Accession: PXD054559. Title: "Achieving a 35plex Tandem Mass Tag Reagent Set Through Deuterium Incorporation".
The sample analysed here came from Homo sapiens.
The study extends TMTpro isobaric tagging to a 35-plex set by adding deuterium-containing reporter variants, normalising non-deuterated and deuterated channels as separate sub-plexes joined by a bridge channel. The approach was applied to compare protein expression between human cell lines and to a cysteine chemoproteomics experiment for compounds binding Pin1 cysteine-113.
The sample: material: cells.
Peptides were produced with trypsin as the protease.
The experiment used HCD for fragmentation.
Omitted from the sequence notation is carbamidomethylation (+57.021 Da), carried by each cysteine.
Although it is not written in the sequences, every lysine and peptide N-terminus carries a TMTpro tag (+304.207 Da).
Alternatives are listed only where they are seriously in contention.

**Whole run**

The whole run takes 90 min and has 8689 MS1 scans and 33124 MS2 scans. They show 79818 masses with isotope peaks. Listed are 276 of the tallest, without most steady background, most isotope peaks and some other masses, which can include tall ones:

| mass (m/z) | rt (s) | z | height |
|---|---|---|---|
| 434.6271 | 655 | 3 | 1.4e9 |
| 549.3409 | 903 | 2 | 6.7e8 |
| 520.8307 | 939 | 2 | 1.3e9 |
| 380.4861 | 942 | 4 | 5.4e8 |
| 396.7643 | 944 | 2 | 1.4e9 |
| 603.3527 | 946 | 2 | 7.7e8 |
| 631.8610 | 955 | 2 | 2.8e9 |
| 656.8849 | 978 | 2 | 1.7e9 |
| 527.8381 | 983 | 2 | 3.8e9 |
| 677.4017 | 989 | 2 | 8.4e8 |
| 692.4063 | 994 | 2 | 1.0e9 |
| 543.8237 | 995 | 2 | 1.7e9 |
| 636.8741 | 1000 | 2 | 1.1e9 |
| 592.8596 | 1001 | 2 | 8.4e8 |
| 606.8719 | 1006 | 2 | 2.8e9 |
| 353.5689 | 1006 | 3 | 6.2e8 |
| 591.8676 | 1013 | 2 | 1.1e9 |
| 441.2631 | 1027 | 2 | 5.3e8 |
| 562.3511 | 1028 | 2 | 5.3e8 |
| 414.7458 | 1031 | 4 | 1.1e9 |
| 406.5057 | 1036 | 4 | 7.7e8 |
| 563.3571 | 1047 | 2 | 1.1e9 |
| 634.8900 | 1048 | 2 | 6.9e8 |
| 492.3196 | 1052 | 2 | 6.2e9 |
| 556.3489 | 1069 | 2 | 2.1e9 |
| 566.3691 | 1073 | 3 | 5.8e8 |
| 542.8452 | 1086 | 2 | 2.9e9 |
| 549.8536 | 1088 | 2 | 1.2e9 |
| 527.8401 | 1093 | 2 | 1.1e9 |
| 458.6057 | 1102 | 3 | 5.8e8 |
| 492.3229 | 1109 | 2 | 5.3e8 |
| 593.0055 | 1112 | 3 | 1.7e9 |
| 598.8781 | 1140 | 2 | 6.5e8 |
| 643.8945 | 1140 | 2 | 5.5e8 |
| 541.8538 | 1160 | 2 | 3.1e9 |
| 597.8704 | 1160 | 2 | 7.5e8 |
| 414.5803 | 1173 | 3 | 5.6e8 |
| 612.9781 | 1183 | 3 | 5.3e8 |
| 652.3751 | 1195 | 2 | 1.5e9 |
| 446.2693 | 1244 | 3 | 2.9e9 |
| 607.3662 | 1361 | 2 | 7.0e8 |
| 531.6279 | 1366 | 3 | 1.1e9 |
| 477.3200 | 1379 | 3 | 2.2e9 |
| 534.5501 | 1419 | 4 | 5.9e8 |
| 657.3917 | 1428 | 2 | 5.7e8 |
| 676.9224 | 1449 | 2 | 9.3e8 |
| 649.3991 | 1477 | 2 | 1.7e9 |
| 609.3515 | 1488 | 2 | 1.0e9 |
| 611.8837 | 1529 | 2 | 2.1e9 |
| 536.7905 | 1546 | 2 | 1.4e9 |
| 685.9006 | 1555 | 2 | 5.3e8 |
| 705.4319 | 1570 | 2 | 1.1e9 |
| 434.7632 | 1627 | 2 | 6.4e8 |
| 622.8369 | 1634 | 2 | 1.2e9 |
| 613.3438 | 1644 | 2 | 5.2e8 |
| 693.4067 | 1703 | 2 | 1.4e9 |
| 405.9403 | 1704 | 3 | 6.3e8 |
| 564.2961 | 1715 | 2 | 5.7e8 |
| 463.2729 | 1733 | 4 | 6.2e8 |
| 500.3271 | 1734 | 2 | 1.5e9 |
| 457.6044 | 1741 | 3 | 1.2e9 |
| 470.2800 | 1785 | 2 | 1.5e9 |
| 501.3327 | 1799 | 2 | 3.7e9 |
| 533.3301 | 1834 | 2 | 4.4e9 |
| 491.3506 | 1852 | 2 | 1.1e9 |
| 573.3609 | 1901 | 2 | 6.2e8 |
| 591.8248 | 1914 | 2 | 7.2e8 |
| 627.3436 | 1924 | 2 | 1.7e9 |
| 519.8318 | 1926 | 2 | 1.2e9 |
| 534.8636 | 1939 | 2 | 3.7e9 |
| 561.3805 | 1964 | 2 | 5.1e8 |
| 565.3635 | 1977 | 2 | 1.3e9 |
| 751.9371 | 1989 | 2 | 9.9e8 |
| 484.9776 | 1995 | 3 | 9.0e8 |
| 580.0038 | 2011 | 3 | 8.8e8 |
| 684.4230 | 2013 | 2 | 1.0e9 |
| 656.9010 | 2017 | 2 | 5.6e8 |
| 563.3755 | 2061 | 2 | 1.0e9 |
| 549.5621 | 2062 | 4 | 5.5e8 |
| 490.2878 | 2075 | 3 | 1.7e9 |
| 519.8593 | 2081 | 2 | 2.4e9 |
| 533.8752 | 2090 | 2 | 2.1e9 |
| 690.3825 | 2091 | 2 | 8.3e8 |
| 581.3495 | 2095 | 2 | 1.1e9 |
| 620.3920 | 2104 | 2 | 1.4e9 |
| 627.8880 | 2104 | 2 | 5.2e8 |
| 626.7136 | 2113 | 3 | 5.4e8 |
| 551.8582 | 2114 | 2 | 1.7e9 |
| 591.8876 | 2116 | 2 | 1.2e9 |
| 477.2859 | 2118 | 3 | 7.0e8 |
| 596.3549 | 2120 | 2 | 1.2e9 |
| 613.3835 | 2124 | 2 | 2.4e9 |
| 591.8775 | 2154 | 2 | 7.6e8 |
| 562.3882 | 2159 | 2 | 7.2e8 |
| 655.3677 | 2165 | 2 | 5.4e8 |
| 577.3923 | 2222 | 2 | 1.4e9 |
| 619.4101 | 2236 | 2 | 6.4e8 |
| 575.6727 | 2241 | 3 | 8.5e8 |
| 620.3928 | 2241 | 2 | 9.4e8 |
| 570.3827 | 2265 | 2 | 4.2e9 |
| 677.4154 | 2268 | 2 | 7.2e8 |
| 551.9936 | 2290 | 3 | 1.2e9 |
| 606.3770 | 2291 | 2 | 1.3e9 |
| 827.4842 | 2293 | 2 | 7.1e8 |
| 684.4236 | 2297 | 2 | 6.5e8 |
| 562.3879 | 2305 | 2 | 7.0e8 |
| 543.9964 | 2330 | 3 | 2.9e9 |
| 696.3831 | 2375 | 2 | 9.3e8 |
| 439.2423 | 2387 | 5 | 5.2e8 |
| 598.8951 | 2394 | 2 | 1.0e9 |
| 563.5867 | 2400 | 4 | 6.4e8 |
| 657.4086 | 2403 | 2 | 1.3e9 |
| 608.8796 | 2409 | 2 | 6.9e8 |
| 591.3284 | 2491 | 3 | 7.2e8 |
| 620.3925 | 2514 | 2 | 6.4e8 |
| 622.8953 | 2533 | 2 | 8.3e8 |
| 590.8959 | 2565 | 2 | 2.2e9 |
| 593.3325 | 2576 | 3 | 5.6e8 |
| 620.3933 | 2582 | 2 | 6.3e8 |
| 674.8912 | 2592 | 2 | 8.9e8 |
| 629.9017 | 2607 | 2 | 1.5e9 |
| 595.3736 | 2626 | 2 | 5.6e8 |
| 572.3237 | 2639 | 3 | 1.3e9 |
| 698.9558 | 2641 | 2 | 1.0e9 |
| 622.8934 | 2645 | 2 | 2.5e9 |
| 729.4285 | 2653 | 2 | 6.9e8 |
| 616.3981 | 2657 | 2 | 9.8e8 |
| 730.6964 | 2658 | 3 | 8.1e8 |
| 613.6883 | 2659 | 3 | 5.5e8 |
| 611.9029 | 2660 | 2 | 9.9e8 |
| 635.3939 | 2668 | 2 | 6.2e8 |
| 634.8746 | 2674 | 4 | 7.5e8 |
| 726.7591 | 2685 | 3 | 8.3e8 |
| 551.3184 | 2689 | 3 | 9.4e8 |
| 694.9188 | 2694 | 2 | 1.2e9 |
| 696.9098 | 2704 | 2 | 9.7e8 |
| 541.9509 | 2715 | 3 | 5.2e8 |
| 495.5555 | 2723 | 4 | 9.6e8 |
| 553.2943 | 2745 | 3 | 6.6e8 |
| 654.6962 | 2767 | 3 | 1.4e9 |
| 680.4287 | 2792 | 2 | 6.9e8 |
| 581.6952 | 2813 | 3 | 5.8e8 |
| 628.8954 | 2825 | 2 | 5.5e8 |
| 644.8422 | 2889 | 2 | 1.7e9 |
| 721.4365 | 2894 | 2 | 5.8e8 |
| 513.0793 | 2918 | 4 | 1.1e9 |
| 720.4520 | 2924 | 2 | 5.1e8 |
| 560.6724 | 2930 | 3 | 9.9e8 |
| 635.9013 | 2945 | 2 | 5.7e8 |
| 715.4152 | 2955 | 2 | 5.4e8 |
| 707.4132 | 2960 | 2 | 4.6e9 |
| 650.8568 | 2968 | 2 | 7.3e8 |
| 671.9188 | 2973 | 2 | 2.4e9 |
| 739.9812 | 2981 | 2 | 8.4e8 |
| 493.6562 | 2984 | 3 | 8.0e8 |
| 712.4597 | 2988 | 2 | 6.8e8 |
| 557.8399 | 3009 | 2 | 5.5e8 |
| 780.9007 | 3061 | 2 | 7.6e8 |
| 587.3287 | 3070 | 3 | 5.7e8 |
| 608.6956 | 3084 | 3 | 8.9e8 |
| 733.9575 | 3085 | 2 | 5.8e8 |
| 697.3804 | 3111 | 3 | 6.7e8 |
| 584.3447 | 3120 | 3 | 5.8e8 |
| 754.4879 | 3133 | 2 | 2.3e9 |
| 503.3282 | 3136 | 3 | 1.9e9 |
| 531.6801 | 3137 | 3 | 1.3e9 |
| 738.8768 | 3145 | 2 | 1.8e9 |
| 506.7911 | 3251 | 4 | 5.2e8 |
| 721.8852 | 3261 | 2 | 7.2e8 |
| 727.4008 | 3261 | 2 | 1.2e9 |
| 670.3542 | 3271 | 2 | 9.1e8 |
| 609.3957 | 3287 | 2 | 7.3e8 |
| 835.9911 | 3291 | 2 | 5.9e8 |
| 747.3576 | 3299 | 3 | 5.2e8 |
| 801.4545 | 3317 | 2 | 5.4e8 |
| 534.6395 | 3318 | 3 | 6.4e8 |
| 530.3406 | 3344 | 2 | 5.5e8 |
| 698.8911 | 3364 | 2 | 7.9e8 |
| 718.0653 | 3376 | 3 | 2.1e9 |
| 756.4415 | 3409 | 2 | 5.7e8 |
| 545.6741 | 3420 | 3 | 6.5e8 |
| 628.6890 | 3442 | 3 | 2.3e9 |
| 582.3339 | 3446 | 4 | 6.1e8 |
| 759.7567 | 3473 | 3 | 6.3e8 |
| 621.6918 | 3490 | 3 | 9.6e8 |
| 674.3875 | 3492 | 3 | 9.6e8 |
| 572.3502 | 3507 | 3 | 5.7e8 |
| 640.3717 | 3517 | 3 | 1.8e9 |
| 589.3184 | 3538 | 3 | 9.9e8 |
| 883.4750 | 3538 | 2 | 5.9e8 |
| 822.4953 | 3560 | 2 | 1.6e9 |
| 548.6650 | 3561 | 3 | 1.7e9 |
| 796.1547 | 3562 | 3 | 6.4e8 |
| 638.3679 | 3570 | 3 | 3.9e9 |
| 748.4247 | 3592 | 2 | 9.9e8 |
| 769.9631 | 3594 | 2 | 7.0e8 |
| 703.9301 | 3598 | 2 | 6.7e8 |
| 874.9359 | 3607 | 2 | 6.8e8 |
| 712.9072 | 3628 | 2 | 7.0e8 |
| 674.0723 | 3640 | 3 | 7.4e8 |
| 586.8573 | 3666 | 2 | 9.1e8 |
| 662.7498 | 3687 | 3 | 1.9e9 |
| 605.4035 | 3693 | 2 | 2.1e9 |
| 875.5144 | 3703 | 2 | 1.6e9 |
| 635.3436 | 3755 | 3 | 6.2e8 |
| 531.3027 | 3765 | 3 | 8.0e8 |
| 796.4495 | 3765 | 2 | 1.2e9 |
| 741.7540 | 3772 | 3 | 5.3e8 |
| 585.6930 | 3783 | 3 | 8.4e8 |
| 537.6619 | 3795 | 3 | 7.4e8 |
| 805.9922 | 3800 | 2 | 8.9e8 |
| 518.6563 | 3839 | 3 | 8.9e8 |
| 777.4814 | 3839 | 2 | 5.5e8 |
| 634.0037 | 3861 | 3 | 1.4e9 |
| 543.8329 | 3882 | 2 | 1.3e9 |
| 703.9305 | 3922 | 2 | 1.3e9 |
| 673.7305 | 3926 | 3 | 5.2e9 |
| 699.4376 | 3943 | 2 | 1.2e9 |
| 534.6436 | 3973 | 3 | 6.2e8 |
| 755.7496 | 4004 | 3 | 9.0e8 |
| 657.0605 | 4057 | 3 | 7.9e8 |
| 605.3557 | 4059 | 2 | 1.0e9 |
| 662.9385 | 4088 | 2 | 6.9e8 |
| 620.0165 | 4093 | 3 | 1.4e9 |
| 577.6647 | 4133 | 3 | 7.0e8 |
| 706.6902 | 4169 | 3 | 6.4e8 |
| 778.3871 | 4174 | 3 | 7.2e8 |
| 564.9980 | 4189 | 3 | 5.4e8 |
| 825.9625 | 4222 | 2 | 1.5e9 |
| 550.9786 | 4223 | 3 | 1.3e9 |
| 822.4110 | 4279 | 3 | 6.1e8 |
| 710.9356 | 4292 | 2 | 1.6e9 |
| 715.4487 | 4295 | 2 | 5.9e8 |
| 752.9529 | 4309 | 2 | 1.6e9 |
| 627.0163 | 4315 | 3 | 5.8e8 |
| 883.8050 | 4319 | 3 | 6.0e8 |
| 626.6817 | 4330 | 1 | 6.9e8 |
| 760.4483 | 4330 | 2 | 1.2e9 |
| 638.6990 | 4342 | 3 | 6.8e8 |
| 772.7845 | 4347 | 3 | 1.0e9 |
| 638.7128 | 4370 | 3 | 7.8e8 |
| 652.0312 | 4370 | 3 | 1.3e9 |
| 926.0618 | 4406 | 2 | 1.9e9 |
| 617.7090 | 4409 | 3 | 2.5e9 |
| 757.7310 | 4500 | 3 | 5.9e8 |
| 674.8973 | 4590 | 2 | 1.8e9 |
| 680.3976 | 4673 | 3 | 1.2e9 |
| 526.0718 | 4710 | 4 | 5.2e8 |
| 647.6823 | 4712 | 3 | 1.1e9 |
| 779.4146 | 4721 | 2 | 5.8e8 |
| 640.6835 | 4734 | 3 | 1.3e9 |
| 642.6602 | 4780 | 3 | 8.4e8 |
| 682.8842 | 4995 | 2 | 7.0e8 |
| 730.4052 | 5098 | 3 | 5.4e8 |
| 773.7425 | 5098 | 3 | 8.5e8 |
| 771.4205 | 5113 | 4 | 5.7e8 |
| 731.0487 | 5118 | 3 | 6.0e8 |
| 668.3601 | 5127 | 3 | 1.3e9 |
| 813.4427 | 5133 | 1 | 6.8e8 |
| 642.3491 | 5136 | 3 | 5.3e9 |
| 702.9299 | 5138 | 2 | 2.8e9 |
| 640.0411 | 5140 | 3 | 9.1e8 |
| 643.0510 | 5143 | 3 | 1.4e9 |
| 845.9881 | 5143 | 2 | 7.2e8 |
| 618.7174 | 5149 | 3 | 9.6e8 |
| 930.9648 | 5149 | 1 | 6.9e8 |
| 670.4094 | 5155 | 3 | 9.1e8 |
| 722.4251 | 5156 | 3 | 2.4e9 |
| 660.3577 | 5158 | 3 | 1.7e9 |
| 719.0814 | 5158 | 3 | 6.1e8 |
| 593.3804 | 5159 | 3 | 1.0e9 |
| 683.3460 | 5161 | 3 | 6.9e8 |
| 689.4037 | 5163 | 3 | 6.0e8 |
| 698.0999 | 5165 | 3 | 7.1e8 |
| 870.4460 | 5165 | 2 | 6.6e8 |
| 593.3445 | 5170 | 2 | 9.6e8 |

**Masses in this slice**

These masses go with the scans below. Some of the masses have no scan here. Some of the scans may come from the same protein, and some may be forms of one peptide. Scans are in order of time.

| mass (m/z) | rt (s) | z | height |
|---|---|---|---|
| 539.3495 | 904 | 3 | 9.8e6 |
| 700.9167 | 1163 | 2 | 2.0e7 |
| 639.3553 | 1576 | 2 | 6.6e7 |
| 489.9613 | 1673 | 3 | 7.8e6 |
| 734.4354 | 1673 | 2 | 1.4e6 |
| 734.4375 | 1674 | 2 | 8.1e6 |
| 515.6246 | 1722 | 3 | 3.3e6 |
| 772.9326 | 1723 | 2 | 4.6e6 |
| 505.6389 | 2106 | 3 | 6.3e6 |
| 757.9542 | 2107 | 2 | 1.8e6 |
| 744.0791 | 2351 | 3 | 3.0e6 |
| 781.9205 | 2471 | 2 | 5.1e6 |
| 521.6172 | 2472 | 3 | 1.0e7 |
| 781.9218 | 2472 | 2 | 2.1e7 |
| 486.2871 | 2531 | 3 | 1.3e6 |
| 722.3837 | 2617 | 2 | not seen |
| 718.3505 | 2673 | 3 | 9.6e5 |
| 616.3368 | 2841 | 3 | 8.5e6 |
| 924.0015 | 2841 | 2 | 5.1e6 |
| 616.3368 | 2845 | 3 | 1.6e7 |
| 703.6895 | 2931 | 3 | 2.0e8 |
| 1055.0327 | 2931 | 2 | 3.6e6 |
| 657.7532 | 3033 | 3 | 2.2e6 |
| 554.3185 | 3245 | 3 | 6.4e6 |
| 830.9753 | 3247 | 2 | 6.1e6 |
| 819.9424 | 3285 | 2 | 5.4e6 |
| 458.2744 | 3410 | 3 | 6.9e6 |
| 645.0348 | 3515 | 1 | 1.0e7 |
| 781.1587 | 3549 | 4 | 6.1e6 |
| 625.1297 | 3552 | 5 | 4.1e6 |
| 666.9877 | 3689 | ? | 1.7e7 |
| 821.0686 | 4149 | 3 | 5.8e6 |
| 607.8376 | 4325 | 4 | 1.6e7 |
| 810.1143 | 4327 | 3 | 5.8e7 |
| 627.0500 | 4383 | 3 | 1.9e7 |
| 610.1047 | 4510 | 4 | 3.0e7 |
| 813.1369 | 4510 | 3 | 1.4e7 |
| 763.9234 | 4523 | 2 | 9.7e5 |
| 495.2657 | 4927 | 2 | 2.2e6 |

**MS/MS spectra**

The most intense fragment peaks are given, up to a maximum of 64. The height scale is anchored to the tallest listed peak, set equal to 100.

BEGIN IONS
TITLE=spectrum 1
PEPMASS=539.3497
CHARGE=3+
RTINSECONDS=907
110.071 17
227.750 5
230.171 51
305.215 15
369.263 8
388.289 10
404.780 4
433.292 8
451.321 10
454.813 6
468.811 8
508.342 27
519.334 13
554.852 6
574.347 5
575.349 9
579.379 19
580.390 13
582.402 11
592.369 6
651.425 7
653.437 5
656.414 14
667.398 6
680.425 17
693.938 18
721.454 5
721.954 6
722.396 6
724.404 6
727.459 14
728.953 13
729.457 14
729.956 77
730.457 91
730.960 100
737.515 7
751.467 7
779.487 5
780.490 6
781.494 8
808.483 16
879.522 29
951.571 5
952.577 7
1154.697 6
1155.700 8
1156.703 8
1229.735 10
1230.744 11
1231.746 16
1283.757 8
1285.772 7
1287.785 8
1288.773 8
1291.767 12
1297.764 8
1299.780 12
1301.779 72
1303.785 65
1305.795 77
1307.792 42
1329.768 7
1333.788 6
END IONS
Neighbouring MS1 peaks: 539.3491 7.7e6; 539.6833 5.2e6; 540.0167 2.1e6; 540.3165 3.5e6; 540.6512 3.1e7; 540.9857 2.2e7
Likeliest peptide: KAGATAGK
Reliability: very high
What each peak is: y1 (451.321), y2 (508.342), y3 (579.379), y4 (680.425), y5 (751.467), y6 (808.483), y7 (879.522), b1 (737.515), b1^2+ (369.263), b2^2+ (404.780), b3^2+ (433.292), b4^2+ (468.811), b5^2+ (519.334), b6^2+ (554.852), intact tag (305.215)

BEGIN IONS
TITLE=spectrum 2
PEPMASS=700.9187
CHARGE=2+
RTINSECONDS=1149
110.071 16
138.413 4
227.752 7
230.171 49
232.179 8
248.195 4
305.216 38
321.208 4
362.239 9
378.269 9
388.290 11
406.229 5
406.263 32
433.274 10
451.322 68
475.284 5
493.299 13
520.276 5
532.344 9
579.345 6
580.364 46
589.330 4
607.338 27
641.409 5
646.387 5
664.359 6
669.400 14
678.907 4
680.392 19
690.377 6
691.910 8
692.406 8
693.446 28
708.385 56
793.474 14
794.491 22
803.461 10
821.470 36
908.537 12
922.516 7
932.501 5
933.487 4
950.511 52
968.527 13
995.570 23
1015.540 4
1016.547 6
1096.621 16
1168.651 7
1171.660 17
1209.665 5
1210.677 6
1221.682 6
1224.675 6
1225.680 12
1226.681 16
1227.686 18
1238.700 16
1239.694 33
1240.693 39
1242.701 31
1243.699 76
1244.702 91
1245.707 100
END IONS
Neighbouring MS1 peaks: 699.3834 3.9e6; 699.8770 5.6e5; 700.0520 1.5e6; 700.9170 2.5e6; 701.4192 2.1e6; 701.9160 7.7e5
Likeliest peptide: TSNTLEK
Reliability: very high
What each peak is: y1 (451.322), y2 (580.364), y3 (693.446), y4 (794.491), y5 (908.537), y6 (995.570), b1 (406.263), b2 (493.299), b3 (607.338), b4 (708.385), b5 (821.470), b6 (950.511), b2-H2O (475.284), b3-H2O (589.330), b4-H2O (690.377), b5-H2O (803.461), b6-H2O (932.501), b6-NH3 (933.487), a1 (378.269), a3 (579.345), a4 (680.392), a5 (793.474), a6 (922.516), precursor-H2O^2+ (691.910), precursor-NH3^2+ (692.406), intact tag (305.216)

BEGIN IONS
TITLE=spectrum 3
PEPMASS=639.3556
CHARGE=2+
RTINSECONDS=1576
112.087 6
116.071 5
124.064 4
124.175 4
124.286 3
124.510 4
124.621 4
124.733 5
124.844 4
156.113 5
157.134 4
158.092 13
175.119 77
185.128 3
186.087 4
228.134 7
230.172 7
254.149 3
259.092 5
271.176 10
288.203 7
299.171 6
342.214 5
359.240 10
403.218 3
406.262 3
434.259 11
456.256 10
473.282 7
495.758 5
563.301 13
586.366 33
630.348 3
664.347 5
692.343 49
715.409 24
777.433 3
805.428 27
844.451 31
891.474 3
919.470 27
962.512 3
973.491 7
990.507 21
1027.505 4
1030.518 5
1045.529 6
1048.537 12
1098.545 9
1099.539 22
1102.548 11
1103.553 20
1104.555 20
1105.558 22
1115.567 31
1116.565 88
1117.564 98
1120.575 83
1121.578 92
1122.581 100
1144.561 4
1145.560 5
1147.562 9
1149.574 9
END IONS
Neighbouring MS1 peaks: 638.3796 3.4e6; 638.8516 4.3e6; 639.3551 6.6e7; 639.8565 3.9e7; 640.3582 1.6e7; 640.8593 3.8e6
Likeliest peptide: EEELNAIR
Reliability: very high
What each peak is: y1 (175.119), y2 (288.203), y3 (359.240), y4 (473.282), y5 (586.366), y6 (715.409), y7 (844.451), b1 (434.259), b2 (563.301), b3 (692.343), b4 (805.428), b5 (919.470), b6 (990.507), y1-NH3 (158.092), y2-NH3 (271.176), y3-NH3 (342.214), y4-NH3 (456.256), a1 (406.262), a3 (664.347), a4 (777.433), a5 (891.474), a6 (962.512), precursor-H2O^2+ (630.348), int(LNA) (299.171), immonium R-NH3 (112.087)

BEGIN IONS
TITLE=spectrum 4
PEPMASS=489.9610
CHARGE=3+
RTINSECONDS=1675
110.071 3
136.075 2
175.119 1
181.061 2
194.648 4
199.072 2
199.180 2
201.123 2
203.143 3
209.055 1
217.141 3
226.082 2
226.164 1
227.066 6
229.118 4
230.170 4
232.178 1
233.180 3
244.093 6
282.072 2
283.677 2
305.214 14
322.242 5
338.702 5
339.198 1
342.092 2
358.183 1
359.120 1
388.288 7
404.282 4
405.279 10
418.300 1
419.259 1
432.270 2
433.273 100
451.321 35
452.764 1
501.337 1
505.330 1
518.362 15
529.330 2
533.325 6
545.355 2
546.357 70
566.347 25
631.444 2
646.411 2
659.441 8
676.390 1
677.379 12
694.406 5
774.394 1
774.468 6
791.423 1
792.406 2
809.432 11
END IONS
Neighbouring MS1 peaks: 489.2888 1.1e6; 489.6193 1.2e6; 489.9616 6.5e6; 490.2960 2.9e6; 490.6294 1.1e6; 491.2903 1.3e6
Likeliest peptide: QIIDQDK
Reliability: very high
What each peak is: y1 (451.321), y1^2+ (226.164), y2 (566.347), y2^2+ (283.677), y3 (694.406), y4 (809.432), b1 (433.273), b2 (546.357), b3 (659.441), b4 (774.468), y3-H2O (676.390), y3-NH3 (677.379), y3-H2O^2+ (338.702), y4-H2O (791.423), y4-NH3 (792.406), b2-NH3 (529.330), a1 (405.279), a2 (518.362), a3 (631.444), int(ID-CO) (201.123), int(ID) (229.118), int(DQ) (244.093), int(DQD) (359.120), intact tag (305.214)

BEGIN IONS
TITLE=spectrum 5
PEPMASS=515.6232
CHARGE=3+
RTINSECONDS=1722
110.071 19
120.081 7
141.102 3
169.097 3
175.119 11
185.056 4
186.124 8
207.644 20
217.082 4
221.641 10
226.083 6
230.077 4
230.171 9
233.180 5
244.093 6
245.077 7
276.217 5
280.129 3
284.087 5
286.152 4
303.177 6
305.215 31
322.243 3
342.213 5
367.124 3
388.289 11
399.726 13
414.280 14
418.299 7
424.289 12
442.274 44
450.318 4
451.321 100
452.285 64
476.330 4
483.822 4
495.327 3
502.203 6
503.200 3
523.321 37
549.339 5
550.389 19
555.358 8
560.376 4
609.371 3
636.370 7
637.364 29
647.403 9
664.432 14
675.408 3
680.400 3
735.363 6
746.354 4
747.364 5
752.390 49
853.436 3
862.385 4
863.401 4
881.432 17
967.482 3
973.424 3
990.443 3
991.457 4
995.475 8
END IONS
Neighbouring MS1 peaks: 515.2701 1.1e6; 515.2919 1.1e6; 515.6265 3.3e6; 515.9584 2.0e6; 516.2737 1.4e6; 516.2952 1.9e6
Likeliest peptide: FANDENVK
Reliability: very high
What each peak is: y1 (451.321), y2 (550.389), y3 (664.432), b1 (452.285), b2 (523.321), b3 (637.364), b4 (752.390), b5 (881.432), b6 (995.475), y3-NH3 (647.403), b4-NH3 (735.363), a1 (424.289), a2 (495.327), a3 (609.371), a5 (853.436), a6 (967.482), int(DE-CO) (217.082), int(EN-H2O) (226.083), int(ND) (230.077), int(EN) (244.093), int(DE) (245.077), immonium F (120.081), intact tag (305.215)

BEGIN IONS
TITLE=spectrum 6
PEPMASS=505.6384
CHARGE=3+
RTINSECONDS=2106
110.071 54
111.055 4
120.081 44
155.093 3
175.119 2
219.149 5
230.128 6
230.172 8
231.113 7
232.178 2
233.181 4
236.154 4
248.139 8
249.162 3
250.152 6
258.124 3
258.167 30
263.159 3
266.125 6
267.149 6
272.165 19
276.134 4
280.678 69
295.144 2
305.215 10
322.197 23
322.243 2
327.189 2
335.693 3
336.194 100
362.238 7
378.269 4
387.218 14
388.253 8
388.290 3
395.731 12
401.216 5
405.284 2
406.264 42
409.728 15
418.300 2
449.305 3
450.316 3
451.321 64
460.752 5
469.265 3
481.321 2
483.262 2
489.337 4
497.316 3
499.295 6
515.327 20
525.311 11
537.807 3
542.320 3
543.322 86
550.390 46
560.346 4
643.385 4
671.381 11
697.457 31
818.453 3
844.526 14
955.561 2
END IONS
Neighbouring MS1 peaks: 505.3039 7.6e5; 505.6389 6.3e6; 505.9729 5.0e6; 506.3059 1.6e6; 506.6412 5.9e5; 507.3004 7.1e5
Likeliest peptide: THQFFVK
Reliability: very high
What each peak is: y1 (451.321), y2 (550.390), y3 (697.457), y4 (844.526), b1 (406.264), b2 (543.322), b2^2+ (272.165), b3 (671.381), b3^2+ (336.194), b4 (818.453), b4^2+ (409.728), b5^2+ (483.262), y5-NH3 (955.561), b2-H2O (525.311), b2-H2O^2+ (263.159), b3-H2O^2+ (327.189), b4-NH3^2+ (401.216), a1 (378.269), a2 (515.327), a3 (643.385), int(QF-CO) (248.139), int(HQ) (266.125), int(FF-CO) (267.149), int(QF) (276.134), int(FF) (295.144), immonium H (110.071), immonium F (120.081), intact tag (305.215)

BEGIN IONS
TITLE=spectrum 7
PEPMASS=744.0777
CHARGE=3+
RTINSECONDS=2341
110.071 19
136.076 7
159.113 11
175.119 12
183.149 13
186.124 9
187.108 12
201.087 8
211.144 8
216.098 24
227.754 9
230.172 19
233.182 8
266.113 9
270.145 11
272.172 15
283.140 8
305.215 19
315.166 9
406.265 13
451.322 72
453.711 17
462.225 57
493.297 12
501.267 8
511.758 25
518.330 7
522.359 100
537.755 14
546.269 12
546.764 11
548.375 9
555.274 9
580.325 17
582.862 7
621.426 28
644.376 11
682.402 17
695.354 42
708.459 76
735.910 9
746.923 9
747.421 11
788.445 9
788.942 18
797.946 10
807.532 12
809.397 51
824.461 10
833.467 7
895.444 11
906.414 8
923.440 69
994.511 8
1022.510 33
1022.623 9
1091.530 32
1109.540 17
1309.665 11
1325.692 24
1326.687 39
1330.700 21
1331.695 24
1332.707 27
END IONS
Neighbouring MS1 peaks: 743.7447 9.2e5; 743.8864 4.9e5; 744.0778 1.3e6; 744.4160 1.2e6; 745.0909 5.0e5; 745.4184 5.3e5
Likeliest peptide: TSSDNNVSVTNVSVAK
Reliability: very high
What each peak is: y1 (451.322), y2 (522.359), y3 (621.426), y4 (708.459), y5 (807.532), y7 (1022.623), b1 (406.265), b2 (493.297), b3 (580.325), b4 (695.354), b5 (809.397), b6 (923.440), b7 (1022.510), b8 (1109.540), b10 (1309.665), b6-NH3 (906.414), b8-H2O (1091.530), a6 (895.444), a7 (994.511), int(VS-CO) (159.113), int(VS) (187.108), int(TN) (216.098), int(VTN) (315.166), intact tag (305.215)

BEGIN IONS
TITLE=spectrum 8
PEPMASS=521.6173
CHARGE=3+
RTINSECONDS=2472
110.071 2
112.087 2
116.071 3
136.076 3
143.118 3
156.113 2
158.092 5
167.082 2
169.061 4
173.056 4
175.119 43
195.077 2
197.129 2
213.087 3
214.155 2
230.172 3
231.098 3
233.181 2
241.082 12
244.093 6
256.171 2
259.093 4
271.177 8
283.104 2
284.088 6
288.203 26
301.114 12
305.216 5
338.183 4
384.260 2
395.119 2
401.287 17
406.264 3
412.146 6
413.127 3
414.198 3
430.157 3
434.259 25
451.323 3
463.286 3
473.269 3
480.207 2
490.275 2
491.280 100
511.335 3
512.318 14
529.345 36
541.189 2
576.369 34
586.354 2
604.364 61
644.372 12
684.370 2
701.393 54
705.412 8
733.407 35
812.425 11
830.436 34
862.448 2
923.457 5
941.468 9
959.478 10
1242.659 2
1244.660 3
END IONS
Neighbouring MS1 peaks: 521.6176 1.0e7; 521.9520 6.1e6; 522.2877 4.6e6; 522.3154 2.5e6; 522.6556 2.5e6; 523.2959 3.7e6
Likeliest peptide: EGLEEGDQILR
Reliability: very high
What each peak is: y1 (175.119), y2 (288.203), y3 (401.287), y4 (529.345), y5 (644.372), y6 (701.393), y7 (830.436), y8 (959.478), b1 (434.259), b2 (491.280), b3 (604.364), b4 (733.407), b5 (862.448), y1-NH3 (158.092), y2-NH3 (271.177), y3-NH3 (384.260), y4-H2O (511.335), y4-NH3 (512.318), y6-NH3 (684.370), y7-H2O (812.425), y8-H2O (941.468), b2-H2O (473.269), b3-H2O (586.354), a1 (406.264), a2 (463.286), a3 (576.369), a4 (705.412), int(GD) (173.056), int(EE-CO) (231.098), int(EE-H2O) (241.082), int(DQ) (244.093), int(EE) (259.093), int(GDQ) (301.114), int(GDQI) (414.198), int(EGDQ) (430.157), immonium R-NH3 (112.087), intact tag (305.216)

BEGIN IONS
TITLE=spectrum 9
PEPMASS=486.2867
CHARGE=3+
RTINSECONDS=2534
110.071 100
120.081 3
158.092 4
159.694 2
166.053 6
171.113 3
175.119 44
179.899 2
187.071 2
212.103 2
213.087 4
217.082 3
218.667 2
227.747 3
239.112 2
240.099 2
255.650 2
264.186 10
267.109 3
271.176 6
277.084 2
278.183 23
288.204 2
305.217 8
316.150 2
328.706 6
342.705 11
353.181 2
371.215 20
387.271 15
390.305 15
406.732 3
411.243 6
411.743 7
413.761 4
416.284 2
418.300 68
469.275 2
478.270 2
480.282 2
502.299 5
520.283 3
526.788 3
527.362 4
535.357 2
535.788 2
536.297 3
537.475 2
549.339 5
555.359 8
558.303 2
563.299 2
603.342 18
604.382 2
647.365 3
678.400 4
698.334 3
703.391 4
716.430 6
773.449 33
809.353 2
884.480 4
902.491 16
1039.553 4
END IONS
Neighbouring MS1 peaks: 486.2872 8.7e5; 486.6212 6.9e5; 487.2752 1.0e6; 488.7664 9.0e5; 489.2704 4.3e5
Likeliest peptide: LHEGLTDVIR
Reliability: very high
What each peak is: y1 (175.119), y2 (288.204), y3 (387.271), y4 (502.299), y5 (603.342), y6 (716.430), y7 (773.449), y8 (902.491), y9 (1039.553), y9^2+ (520.283), b1 (418.300), b2 (555.359), b2^2+ (278.183), b3^2+ (342.705), b4^2+ (371.215), b7^2+ (535.788), y1-NH3 (158.092), y2-NH3 (271.176), y8-H2O (884.480), b6-H2O^2+ (469.275), b7-H2O^2+ (526.788), a1 (390.305), a2 (527.362), precursor-H2O^3+ (480.282), int(GL) (171.113), int(EG) (187.071), int(TD) (217.082), int(HE-CO) (239.112), int(HE) (267.109), int(TDV) (316.150), immonium H (110.071), intact tag (305.217)

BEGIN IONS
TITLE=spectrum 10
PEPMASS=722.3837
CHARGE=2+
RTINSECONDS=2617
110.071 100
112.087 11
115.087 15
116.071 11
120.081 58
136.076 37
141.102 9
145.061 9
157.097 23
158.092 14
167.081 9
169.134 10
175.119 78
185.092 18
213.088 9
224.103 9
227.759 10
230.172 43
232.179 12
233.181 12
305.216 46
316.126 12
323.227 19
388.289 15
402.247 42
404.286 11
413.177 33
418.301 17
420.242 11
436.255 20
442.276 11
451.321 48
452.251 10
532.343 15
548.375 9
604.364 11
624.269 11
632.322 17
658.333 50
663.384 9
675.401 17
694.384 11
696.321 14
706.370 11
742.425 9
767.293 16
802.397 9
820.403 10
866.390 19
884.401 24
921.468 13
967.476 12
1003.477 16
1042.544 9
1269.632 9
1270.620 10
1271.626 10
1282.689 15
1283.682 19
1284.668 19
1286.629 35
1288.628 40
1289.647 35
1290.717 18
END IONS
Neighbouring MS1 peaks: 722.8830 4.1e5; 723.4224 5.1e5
Likeliest peptide: MNITYDNLR
Reliability: high
What each peak is: y1 (175.119), y3 (402.247), b1 (436.255), b3 (663.384), y1-NH3 (158.092), immonium R-NH3 (112.087), immonium Y (136.076), intact tag (305.216)

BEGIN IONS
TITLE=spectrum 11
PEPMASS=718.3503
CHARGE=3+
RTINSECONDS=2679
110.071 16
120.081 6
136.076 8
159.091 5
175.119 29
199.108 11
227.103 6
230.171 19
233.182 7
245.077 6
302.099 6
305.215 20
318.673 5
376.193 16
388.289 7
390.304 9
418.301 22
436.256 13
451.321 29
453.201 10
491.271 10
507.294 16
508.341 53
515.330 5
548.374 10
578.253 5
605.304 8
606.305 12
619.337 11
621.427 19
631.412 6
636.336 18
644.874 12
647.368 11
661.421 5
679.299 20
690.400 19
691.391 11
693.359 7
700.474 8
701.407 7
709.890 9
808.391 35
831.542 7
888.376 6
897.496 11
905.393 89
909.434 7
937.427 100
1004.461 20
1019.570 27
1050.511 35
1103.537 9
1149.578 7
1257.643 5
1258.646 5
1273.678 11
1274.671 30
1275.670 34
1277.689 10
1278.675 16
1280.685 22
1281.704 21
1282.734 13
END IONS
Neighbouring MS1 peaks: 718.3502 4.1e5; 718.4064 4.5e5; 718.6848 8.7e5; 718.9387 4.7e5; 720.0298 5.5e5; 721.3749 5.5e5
Likeliest peptide: MAEGDELVVPETSDNSR
Reliability: very high
What each peak is: y1 (175.119), y3 (376.193), y5 (578.253), y6 (679.299), y8 (905.393), y8^2+ (453.201), y9 (1004.461), y10 (1103.537), b1 (436.256), b2 (507.294), b3 (636.336), b4 (693.359), b5 (808.391), b6 (937.427), b7 (1050.511), b8 (1149.578), y8-NH3 (888.376), a6 (909.434), int(PE-CO) (199.108), int(PE) (227.103), int(DE) (245.077), int(EGD) (302.099), intact tag (305.215)

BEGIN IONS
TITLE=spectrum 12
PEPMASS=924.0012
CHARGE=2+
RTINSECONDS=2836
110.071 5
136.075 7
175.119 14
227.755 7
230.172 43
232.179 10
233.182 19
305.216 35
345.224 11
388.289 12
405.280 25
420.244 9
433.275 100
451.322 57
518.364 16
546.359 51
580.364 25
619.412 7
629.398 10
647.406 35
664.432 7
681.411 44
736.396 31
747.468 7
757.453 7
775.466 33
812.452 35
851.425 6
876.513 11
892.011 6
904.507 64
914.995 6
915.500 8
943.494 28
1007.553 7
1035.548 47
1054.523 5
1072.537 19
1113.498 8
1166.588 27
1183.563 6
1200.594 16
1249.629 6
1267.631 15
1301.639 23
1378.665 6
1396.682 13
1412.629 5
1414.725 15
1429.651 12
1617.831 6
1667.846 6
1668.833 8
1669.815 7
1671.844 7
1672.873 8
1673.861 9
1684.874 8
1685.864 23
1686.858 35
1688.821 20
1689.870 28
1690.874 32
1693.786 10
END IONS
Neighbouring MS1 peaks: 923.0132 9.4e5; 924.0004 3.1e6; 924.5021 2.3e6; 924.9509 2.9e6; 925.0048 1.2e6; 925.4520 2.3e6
Likeliest peptide: QLTQEMMTEK
Reliability: very high
What each peak is: y1 (451.322), y2 (580.364), y3 (681.411), y4 (812.452), y5 (943.494), y6 (1072.537), y7 (1200.594), y8 (1301.639), y9 (1414.725), b1 (433.275), b2 (546.359), b3 (647.406), b4 (775.466), b5 (904.507), b6 (1035.548), b7 (1166.588), b8 (1267.631), b9 (1396.682), y6-H2O (1054.523), y7-NH3 (1183.563), b3-H2O (629.398), b4-H2O (757.453), b8-H2O (1249.629), b9-H2O (1378.665), a1 (405.280), a2 (518.364), a3 (619.412), a4 (747.468), a5 (876.513), a6 (1007.553), precursor-H2O^2+ (914.995), intact tag (305.216), precursor-H2O^2+ M+1 (915.500)
Another precursor seems to contribute: DQGTYEDYVEGLR, 2+, precursor 924.95. Ions: y1 (175.119), y3 (345.224), y6 (736.396), y7 (851.425), b7 (1113.498)

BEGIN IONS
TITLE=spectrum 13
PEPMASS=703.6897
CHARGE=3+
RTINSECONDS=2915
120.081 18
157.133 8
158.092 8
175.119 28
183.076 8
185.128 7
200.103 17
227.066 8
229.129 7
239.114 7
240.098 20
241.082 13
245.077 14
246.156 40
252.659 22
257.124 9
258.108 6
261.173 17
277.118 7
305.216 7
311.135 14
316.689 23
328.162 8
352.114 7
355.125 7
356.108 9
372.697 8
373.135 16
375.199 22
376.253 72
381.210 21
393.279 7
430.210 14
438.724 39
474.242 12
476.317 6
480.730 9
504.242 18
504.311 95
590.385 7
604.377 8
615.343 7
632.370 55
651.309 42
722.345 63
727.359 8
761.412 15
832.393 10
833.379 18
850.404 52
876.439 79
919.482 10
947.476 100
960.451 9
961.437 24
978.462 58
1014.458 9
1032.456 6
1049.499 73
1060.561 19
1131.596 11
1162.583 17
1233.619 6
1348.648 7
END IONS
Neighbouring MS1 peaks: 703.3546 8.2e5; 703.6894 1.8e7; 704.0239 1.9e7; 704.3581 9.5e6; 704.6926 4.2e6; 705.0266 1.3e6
Likeliest peptide: AQQEDALAQQAFEEAR
Reliability: very high
What each peak is: y1 (175.119), y2 (246.156), y3 (375.199), y4 (504.242), y5 (651.309), y6 (722.345), y7 (850.404), y8 (978.462), y9 (1049.499), y10 (1162.583), y11 (1233.619), y12 (1348.648), b1 (376.253), b2 (504.311), b3 (632.370), b4 (761.412), b5 (876.439), b6 (947.476), b7 (1060.561), b8 (1131.596), y1-NH3 (158.092), y2-NH3 (229.129), y7-H2O (832.393), y7-NH3 (833.379), y8-H2O (960.451), y8-NH3 (961.437), y8-H2O^2+ (480.730), b3-NH3 (615.343), a2 (476.317), a3 (604.377), a6 (919.482), int(AL-CO) (157.133), int(AL) (185.128), int(AQ) (200.103), int(ED-H2O) (227.066), int(QE-H2O) (240.098), int(ED) (245.077), int(QQ) (257.124), int(QE) (258.108), int(FE) (277.118), int(AQQ) (328.162), int(QED-H2O) (355.125), int(QED) (373.135), immonium F (120.081), intact tag (305.216)

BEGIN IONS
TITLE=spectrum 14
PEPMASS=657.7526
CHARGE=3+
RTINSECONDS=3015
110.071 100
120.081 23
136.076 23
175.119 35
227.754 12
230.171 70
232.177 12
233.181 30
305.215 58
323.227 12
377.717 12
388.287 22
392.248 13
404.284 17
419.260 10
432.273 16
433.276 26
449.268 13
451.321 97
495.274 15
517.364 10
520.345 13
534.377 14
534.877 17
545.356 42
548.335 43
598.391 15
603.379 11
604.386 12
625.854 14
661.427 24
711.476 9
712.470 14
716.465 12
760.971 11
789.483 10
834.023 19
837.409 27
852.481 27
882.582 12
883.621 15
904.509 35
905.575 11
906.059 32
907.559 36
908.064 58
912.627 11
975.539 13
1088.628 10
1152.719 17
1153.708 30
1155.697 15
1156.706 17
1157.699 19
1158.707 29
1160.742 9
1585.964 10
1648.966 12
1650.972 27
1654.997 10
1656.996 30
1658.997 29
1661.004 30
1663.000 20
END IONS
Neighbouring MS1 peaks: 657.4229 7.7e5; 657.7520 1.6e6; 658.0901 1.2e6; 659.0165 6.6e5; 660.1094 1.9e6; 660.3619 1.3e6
Likeliest peptide: SGVIQDALKK
Reliability: very high
What each peak is: y1 (451.321), y2 (883.621), y4^2+ (534.377), y7^2+ (712.470), b1 (392.248), b2 (449.268), b3 (548.335), b4 (661.427), b5 (789.483), b6 (904.509), b7 (975.539), b8 (1088.628), b9^2+ (760.971), a3 (520.345), intact tag (305.215), y4^2+ M+1 (534.877)

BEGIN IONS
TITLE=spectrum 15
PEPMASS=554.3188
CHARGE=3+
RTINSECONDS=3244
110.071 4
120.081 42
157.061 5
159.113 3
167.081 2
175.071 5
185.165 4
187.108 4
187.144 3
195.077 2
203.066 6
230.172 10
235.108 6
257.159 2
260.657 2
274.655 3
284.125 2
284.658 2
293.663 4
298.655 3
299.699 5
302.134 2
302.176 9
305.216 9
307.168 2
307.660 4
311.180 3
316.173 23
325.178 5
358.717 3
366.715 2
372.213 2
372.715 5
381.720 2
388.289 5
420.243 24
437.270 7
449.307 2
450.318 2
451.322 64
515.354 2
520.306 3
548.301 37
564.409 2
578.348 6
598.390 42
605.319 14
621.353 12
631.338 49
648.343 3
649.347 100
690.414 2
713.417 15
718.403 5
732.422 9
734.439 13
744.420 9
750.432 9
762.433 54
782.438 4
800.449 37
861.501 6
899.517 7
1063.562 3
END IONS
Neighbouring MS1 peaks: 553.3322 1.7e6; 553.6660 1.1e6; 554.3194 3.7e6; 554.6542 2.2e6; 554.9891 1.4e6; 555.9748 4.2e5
Likeliest peptide: DQTLVSDFK
Reliability: very high
What each peak is: y1 (451.322), y2 (598.390), y2^2+ (299.699), y3 (713.417), y4 (800.449), y5 (899.517), y8^2+ (621.353), b1 (420.243), b2 (548.301), b3 (649.347), b4 (762.433), b5 (861.501), b7 (1063.562), y4-H2O (782.438), b3-H2O (631.338), b4-H2O (744.420), a2 (520.306), a4 (734.439), int(VS-CO) (159.113), int(SD-CO) (175.071), int(VS) (187.108), int(SD) (203.066), int(VSD-H2O) (284.125), int(VSD) (302.134), immonium F (120.081), intact tag (305.216)

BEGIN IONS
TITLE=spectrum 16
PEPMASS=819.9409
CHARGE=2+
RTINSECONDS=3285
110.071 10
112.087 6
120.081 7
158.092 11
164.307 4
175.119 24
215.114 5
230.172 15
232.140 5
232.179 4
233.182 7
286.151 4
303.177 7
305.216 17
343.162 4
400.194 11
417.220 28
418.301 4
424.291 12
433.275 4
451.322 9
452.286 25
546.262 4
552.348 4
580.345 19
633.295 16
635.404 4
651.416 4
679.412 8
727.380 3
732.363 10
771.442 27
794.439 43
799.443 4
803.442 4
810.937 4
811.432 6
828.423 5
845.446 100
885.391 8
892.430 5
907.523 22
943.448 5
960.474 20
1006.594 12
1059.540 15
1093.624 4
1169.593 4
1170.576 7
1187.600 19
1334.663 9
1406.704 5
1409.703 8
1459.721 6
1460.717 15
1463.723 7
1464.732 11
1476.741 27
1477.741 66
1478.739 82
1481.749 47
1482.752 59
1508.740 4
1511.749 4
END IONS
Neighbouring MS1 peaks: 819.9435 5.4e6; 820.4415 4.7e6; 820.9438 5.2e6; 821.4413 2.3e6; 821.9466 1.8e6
Likeliest peptide: FQVDLVSENAGR
Reliability: very high
What each peak is: y1 (175.119), y2 (232.140), y3 (303.177), y4 (417.220), y5 (546.262), y6 (633.295), y7 (732.363), y8 (845.446), y9 (960.474), y10 (1059.540), y11 (1187.600), b1 (452.286), b2 (580.345), b3 (679.412), b4 (794.439), b5 (907.523), b6 (1006.594), b7 (1093.624), y1-NH3 (158.092), y2-NH3 (215.114), y3-NH3 (286.151), y4-NH3 (400.194), y8-NH3 (828.423), y9-NH3 (943.448), y11-H2O (1169.593), y11-NH3 (1170.576), a1 (424.291), a2 (552.348), a3 (651.416), precursor-H2O^2+ (810.937), precursor-NH3^2+ (811.432), int(QVD) (343.162), immonium R-NH3 (112.087), immonium F (120.081), intact tag (305.216)

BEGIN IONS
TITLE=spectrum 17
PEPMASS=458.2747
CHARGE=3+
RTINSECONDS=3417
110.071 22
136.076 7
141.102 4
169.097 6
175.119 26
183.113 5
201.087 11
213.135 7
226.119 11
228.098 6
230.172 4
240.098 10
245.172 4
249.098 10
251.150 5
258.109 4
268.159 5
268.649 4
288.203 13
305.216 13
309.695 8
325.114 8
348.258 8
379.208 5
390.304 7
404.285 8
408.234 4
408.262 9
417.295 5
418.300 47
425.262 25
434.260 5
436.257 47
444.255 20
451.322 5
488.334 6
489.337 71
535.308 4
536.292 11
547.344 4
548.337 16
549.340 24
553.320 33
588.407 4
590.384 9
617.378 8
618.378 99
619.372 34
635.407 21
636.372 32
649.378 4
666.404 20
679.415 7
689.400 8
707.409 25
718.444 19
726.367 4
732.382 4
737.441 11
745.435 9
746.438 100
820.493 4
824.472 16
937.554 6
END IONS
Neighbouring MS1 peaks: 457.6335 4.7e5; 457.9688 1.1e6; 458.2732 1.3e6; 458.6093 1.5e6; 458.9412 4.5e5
Likeliest peptide: MLSALQHLR
Reliability: very high
What each peak is: y1 (175.119), y2 (288.203), y3 (425.262), y3^2+ (213.135), y4 (553.320), y5 (666.404), y6 (737.441), y7 (824.472), y8 (937.554), b1 (436.257), b2 (549.340), b3 (636.372), b4 (707.409), b5 (820.493), y3-NH3 (408.234), y4-H2O (535.308), y4-NH3 (536.292), y4-NH3^2+ (268.649), y5-NH3 (649.378), b4-H2O (689.400), a1 (408.262), a4 (679.415), int(LQH) (379.208), immonium H (110.071), intact tag (305.216)

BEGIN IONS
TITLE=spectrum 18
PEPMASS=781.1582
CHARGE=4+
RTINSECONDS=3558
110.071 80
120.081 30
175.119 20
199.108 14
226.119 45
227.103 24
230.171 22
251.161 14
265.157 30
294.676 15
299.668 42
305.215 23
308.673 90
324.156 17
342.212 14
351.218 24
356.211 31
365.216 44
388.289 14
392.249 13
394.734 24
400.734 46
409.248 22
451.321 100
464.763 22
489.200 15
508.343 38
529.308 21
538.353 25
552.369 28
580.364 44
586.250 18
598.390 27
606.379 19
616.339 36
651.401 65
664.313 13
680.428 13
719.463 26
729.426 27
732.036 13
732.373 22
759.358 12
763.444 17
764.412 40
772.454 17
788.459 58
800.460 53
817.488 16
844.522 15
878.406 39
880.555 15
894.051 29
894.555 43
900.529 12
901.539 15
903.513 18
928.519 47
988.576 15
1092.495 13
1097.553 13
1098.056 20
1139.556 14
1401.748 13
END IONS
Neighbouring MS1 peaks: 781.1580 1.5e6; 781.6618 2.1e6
Likeliest peptide: SHSLAQPPEFDSGVETFSIHAEK
Reliability: very high
What each peak is: y1 (451.321), y2 (580.364), y3 (651.401), y4 (788.459), y4^2+ (394.734), y5 (901.539), y6 (988.576), y17^2+ (1097.553), y17^3+ (732.036), b1 (392.249), b2 (529.308), b2^2+ (265.157), b3 (616.339), b3^2+ (308.673), b4 (729.426), b4^2+ (365.216), b5 (800.460), b5^2+ (400.734), b6 (928.519), b6^2+ (464.763), b3-H2O^2+ (299.668), b4-H2O^2+ (356.211), a6 (900.529), int(PE-CO) (199.108), int(QP) (226.119), int(PE) (227.103), int(PPE) (324.156), int(PEFD) (489.200), int(PPEFD) (586.250), immonium H (110.071), immonium F (120.081), intact tag (305.215), y17^3+ M+1 (732.373), y17^2+ M+1 (1098.056)

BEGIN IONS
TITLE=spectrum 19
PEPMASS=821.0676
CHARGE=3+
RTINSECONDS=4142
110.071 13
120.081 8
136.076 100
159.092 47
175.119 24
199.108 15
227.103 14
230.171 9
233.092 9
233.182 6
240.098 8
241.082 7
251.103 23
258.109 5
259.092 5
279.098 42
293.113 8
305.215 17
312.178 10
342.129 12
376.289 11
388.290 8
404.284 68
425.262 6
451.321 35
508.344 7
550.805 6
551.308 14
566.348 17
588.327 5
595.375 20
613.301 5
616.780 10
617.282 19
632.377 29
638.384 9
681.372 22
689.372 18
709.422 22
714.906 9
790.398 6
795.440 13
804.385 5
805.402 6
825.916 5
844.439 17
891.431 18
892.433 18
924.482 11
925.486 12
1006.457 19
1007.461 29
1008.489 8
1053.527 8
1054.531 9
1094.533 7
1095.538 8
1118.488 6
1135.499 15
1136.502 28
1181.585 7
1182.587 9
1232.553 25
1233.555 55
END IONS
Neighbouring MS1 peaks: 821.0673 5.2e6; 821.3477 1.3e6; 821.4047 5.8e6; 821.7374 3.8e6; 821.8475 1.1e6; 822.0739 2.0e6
Likeliest peptide: VPMYEEQWSYYDDK
Reliability: very high
What each peak is: y1 (451.321), y2 (566.348), y3 (681.372), y4 (844.439), y6 (1094.533), b1 (404.284), b3 (632.377), b4 (795.440), b5 (924.482), b6 (1053.527), b7 (1181.585), a1 (376.289), immonium Y (136.076), immonium W (159.092), intact tag (305.215), b5 M+1 (925.486), b6 M+1 (1054.531), y6 M+1 (1095.538), b7 M+1 (1182.587)

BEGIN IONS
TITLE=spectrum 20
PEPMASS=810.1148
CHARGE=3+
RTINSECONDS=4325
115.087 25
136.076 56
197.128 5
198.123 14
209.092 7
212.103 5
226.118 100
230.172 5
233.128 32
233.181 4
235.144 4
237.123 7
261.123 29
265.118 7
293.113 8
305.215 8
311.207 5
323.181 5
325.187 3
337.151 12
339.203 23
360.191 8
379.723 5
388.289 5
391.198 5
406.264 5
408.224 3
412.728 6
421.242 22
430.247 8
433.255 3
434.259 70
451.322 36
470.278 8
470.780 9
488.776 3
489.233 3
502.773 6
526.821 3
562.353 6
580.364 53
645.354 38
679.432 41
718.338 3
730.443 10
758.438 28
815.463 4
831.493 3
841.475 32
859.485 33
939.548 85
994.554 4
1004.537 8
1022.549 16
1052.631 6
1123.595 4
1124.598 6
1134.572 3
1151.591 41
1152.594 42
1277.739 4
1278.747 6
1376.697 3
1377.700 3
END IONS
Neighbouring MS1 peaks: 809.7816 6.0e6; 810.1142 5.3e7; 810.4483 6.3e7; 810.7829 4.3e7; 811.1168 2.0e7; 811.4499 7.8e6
Likeliest peptide: EPNLTYEPQLPYVEK
Reliability: very high
What each peak is: y1 (451.322), y2 (580.364), y3 (679.432), y5 (939.548), y5^2+ (470.278), y6 (1052.631), y6^2+ (526.821), y8 (1277.739), b1 (434.259), b3 (645.354), b4 (758.438), b5 (859.485), b6 (1022.549), b7 (1151.591), b9 (1376.697), y2-H2O (562.353), b5-H2O (841.475), b6-H2O (1004.537), b7-NH3 (1134.572), a1 (406.264), a4 (730.443), a5 (831.493), a6 (994.554), a7 (1123.595), int(PQ-CO) (198.123), int(PN) (212.103), int(PQ) (226.118), int(PY-CO) (233.128), int(TY-CO) (237.123), int(PY) (261.123), int(TY) (265.118), int(YE) (293.113), int(PNL) (325.187), int(PQL) (339.203), int(PYV) (360.191), int(PYVE) (489.233), int(PNLTYE) (718.338), immonium Y (136.076), intact tag (305.215), y5^2+ M+1 (470.780), b7 M+1 (1152.594), y8 M+1 (1278.747), b9 M+1 (1377.700)

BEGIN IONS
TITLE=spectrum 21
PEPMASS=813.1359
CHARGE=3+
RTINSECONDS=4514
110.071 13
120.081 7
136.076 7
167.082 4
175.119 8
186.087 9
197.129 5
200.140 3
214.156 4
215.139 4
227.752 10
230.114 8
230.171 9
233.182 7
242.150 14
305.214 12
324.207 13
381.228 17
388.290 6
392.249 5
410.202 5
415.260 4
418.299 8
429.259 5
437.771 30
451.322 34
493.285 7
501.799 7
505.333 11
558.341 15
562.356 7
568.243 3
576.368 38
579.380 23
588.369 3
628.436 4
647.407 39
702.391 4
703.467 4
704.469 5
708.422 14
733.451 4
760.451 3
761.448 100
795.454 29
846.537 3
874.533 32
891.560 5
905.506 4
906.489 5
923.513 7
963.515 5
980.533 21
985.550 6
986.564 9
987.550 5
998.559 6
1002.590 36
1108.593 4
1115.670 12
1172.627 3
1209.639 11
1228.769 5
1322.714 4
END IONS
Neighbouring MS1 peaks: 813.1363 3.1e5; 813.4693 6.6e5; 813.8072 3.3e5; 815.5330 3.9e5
Likeliest peptide: SLAANLQLLTQGQSEQK
Reliability: very high
What each peak is: y1 (451.322), y2 (579.380), y3 (708.422), y4 (795.454), y5 (923.513), y6 (980.533), y7 (1108.593), y8 (1209.639), y9 (1322.714), b1 (392.249), b2 (505.333), b3 (576.368), b4 (647.407), b5 (761.448), b6 (874.533), b7 (1002.590), b8 (1115.670), b9 (1228.769), y2-NH3 (562.356), y5-H2O (905.506), y5-NH3 (906.489), y6-NH3 (963.515), a5 (733.451), a6 (846.537), int(AN) (186.087), int(LT-H2O) (197.129), int(LQ-CO) (214.156), int(LT) (215.139), int(TQ) (230.114), int(LQ) (242.150), intact tag (305.214)

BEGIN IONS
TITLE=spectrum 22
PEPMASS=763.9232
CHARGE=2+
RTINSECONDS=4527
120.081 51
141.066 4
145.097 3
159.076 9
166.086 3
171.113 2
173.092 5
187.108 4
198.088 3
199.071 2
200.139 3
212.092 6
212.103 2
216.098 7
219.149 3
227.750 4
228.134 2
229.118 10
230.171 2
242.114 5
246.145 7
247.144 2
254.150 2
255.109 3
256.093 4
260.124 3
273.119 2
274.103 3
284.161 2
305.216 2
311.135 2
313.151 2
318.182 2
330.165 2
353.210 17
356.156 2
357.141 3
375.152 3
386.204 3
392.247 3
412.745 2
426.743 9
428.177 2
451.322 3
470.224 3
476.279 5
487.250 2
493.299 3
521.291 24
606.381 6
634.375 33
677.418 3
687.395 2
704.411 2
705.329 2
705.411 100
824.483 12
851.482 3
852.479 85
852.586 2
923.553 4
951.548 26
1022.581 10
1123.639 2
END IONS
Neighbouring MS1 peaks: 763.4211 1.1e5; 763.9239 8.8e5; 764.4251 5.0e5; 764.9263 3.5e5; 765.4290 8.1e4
Likeliest peptide: SEIAFVATGTNL
Reliability: very high
What each peak is: y2 (246.145), b1 (392.247), b2 (521.291), b3 (634.375), b4 (705.411), b5 (852.479), b6 (951.548), b7 (1022.581), b8 (1123.639), y2-H2O (228.134), y2-NH3 (229.118), y3-NH3 (330.165), y4-H2O (386.204), y5-H2O (487.250), b4-H2O (687.395), a2 (493.299), a3 (606.381), a4 (677.418), a5 (824.483), a6 (923.553), int(TG-H2O) (141.066), int(AT-CO) (145.097), int(TG) (159.076), int(VA) (171.113), int(AT) (173.092), int(TN-H2O) (198.088), int(TN) (216.098), int(FV-CO) (219.149), int(TGT-H2O) (242.114), int(FV) (247.144), int(GTN-H2O) (255.109), int(TGT) (260.124), int(GTN) (273.119), int(AFV) (318.182), immonium F (120.081), intact tag (305.216)

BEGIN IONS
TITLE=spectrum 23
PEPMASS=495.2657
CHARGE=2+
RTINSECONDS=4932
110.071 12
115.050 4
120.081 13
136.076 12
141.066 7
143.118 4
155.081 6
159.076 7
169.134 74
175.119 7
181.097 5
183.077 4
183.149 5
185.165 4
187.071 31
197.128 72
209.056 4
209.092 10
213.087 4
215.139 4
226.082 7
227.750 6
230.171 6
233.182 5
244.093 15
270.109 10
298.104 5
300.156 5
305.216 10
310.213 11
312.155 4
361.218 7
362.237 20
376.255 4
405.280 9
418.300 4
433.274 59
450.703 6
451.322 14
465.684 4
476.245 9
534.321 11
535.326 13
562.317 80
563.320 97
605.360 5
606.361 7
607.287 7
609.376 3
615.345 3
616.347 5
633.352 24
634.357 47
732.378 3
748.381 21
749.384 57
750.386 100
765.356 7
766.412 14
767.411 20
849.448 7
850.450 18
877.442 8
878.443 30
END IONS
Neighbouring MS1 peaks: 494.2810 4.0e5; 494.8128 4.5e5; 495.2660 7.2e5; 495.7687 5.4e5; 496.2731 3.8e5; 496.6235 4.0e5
Likeliest peptide: not identified

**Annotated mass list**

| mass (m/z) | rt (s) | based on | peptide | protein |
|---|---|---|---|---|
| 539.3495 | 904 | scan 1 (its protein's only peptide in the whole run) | KAGATAGK | H1-3 (rests on one peptide) |
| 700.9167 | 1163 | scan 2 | TSNTLEK | SMAP2 |
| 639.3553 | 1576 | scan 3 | EEELNAIR | KTN1 |
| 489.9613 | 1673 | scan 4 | QIIDQDK | TJP1 |
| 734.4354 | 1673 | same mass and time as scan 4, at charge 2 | QIIDQDK | TJP1 |
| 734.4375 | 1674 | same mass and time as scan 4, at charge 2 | QIIDQDK | TJP1 |
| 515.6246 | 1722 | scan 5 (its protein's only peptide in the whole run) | FANDENVK | ABHD12 (rests on one peptide) |
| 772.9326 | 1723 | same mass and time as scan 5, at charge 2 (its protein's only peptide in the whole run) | FANDENVK | ABHD12 (rests on one peptide) |
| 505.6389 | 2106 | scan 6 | THQFFVK | CDC42BPA |
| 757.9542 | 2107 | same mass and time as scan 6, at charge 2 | THQFFVK | CDC42BPA |
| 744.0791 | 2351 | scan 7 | TSSDNNVSVTNVSVAK | BLM |
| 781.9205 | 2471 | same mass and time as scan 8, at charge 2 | EGLEEGDQILR | TJP1 |
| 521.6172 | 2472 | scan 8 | EGLEEGDQILR | TJP1 |
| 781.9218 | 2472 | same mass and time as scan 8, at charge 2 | EGLEEGDQILR | TJP1 |
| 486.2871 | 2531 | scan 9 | LHEGLTDVIR | FBXL18 |
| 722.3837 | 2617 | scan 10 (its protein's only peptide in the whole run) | MNITYDNLR | LTN1 (rests on one peptide) |
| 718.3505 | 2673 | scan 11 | MAEGDELVVPETSDNSR | CDC42BPA |
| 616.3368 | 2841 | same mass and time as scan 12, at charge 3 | QLTQEMMTEK | KTN1 |
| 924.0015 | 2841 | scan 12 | QLTQEMMTEK | KTN1 |
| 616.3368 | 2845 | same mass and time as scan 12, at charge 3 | QLTQEMMTEK | KTN1 |
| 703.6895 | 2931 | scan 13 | AQQEDALAQQAFEEAR | CBFB |
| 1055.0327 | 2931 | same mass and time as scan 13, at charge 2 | AQQEDALAQQAFEEAR | CBFB |
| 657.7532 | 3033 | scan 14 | SGVIQDALKK | KTN1 |
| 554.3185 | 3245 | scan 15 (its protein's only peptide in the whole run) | DQTLVSDFK | METTL6 (rests on one peptide) |
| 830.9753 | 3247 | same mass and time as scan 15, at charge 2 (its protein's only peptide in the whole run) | DQTLVSDFK | METTL6 (rests on one peptide) |
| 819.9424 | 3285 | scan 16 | FQVDLVSENAGR | SLC12A2 |
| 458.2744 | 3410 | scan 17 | MLSALQHLR | FBXL18 |
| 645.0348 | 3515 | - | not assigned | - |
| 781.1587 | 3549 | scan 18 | SHSLAQPPEFDSGVETFSIHAEK | TJP1 |
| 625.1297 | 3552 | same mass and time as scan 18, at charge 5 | SHSLAQPPEFDSGVETFSIHAEK | TJP1 |
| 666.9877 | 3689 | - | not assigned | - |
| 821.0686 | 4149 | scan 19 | VPMYEEQWSYYDDK | TJP1 |
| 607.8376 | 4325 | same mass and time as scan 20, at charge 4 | EPNLTYEPQLPYVEK | TJP1 |
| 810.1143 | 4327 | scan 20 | EPNLTYEPQLPYVEK | TJP1 |
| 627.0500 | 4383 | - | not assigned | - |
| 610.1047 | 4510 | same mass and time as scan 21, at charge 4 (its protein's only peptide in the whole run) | SLAANLQLLTQGQSEQK | TBCD (rests on one peptide) |
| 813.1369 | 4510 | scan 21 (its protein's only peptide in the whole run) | SLAANLQLLTQGQSEQK | TBCD (rests on one peptide) |
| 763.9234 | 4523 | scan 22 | SEIAFVATGTNL | CBFB |
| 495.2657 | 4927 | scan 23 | not assigned | - |

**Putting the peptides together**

- Scans 3, 12 and 14: 3 peptides of Kinectin (KTN1, Q86UP2). These scans cover residues 312-321, 357-366 and 762-769 of its 1357 residues.
- Scans 4, 8, 18, 19 and 20: 5 peptides of Tight junction protein 1 (TJP1, Q07157). These scans cover residues 459-469, 696-702, 1034-1048, 1084-1097 and 1577-1599 of its 1748 residues.
- Scans 6 and 11: 2 peptides of Serine/threonine-protein kinase MRCK alpha (CDC42BPA, Q5VT25). These scans cover residues 1012-1018 and 1515-1531 of its 1732 residues.
- Scans 9 and 17: 2 peptides of F-box/LRR-repeat protein 18 (FBXL18, Q96ME1). These scans cover residues 139-147 and 683-692 of its 718 residues.
- Scans 13 and 22: 2 peptides of Core-binding factor subunit beta (CBFB, Q13951). These scans cover residues 53-64 and 132-147 of its 182 residues.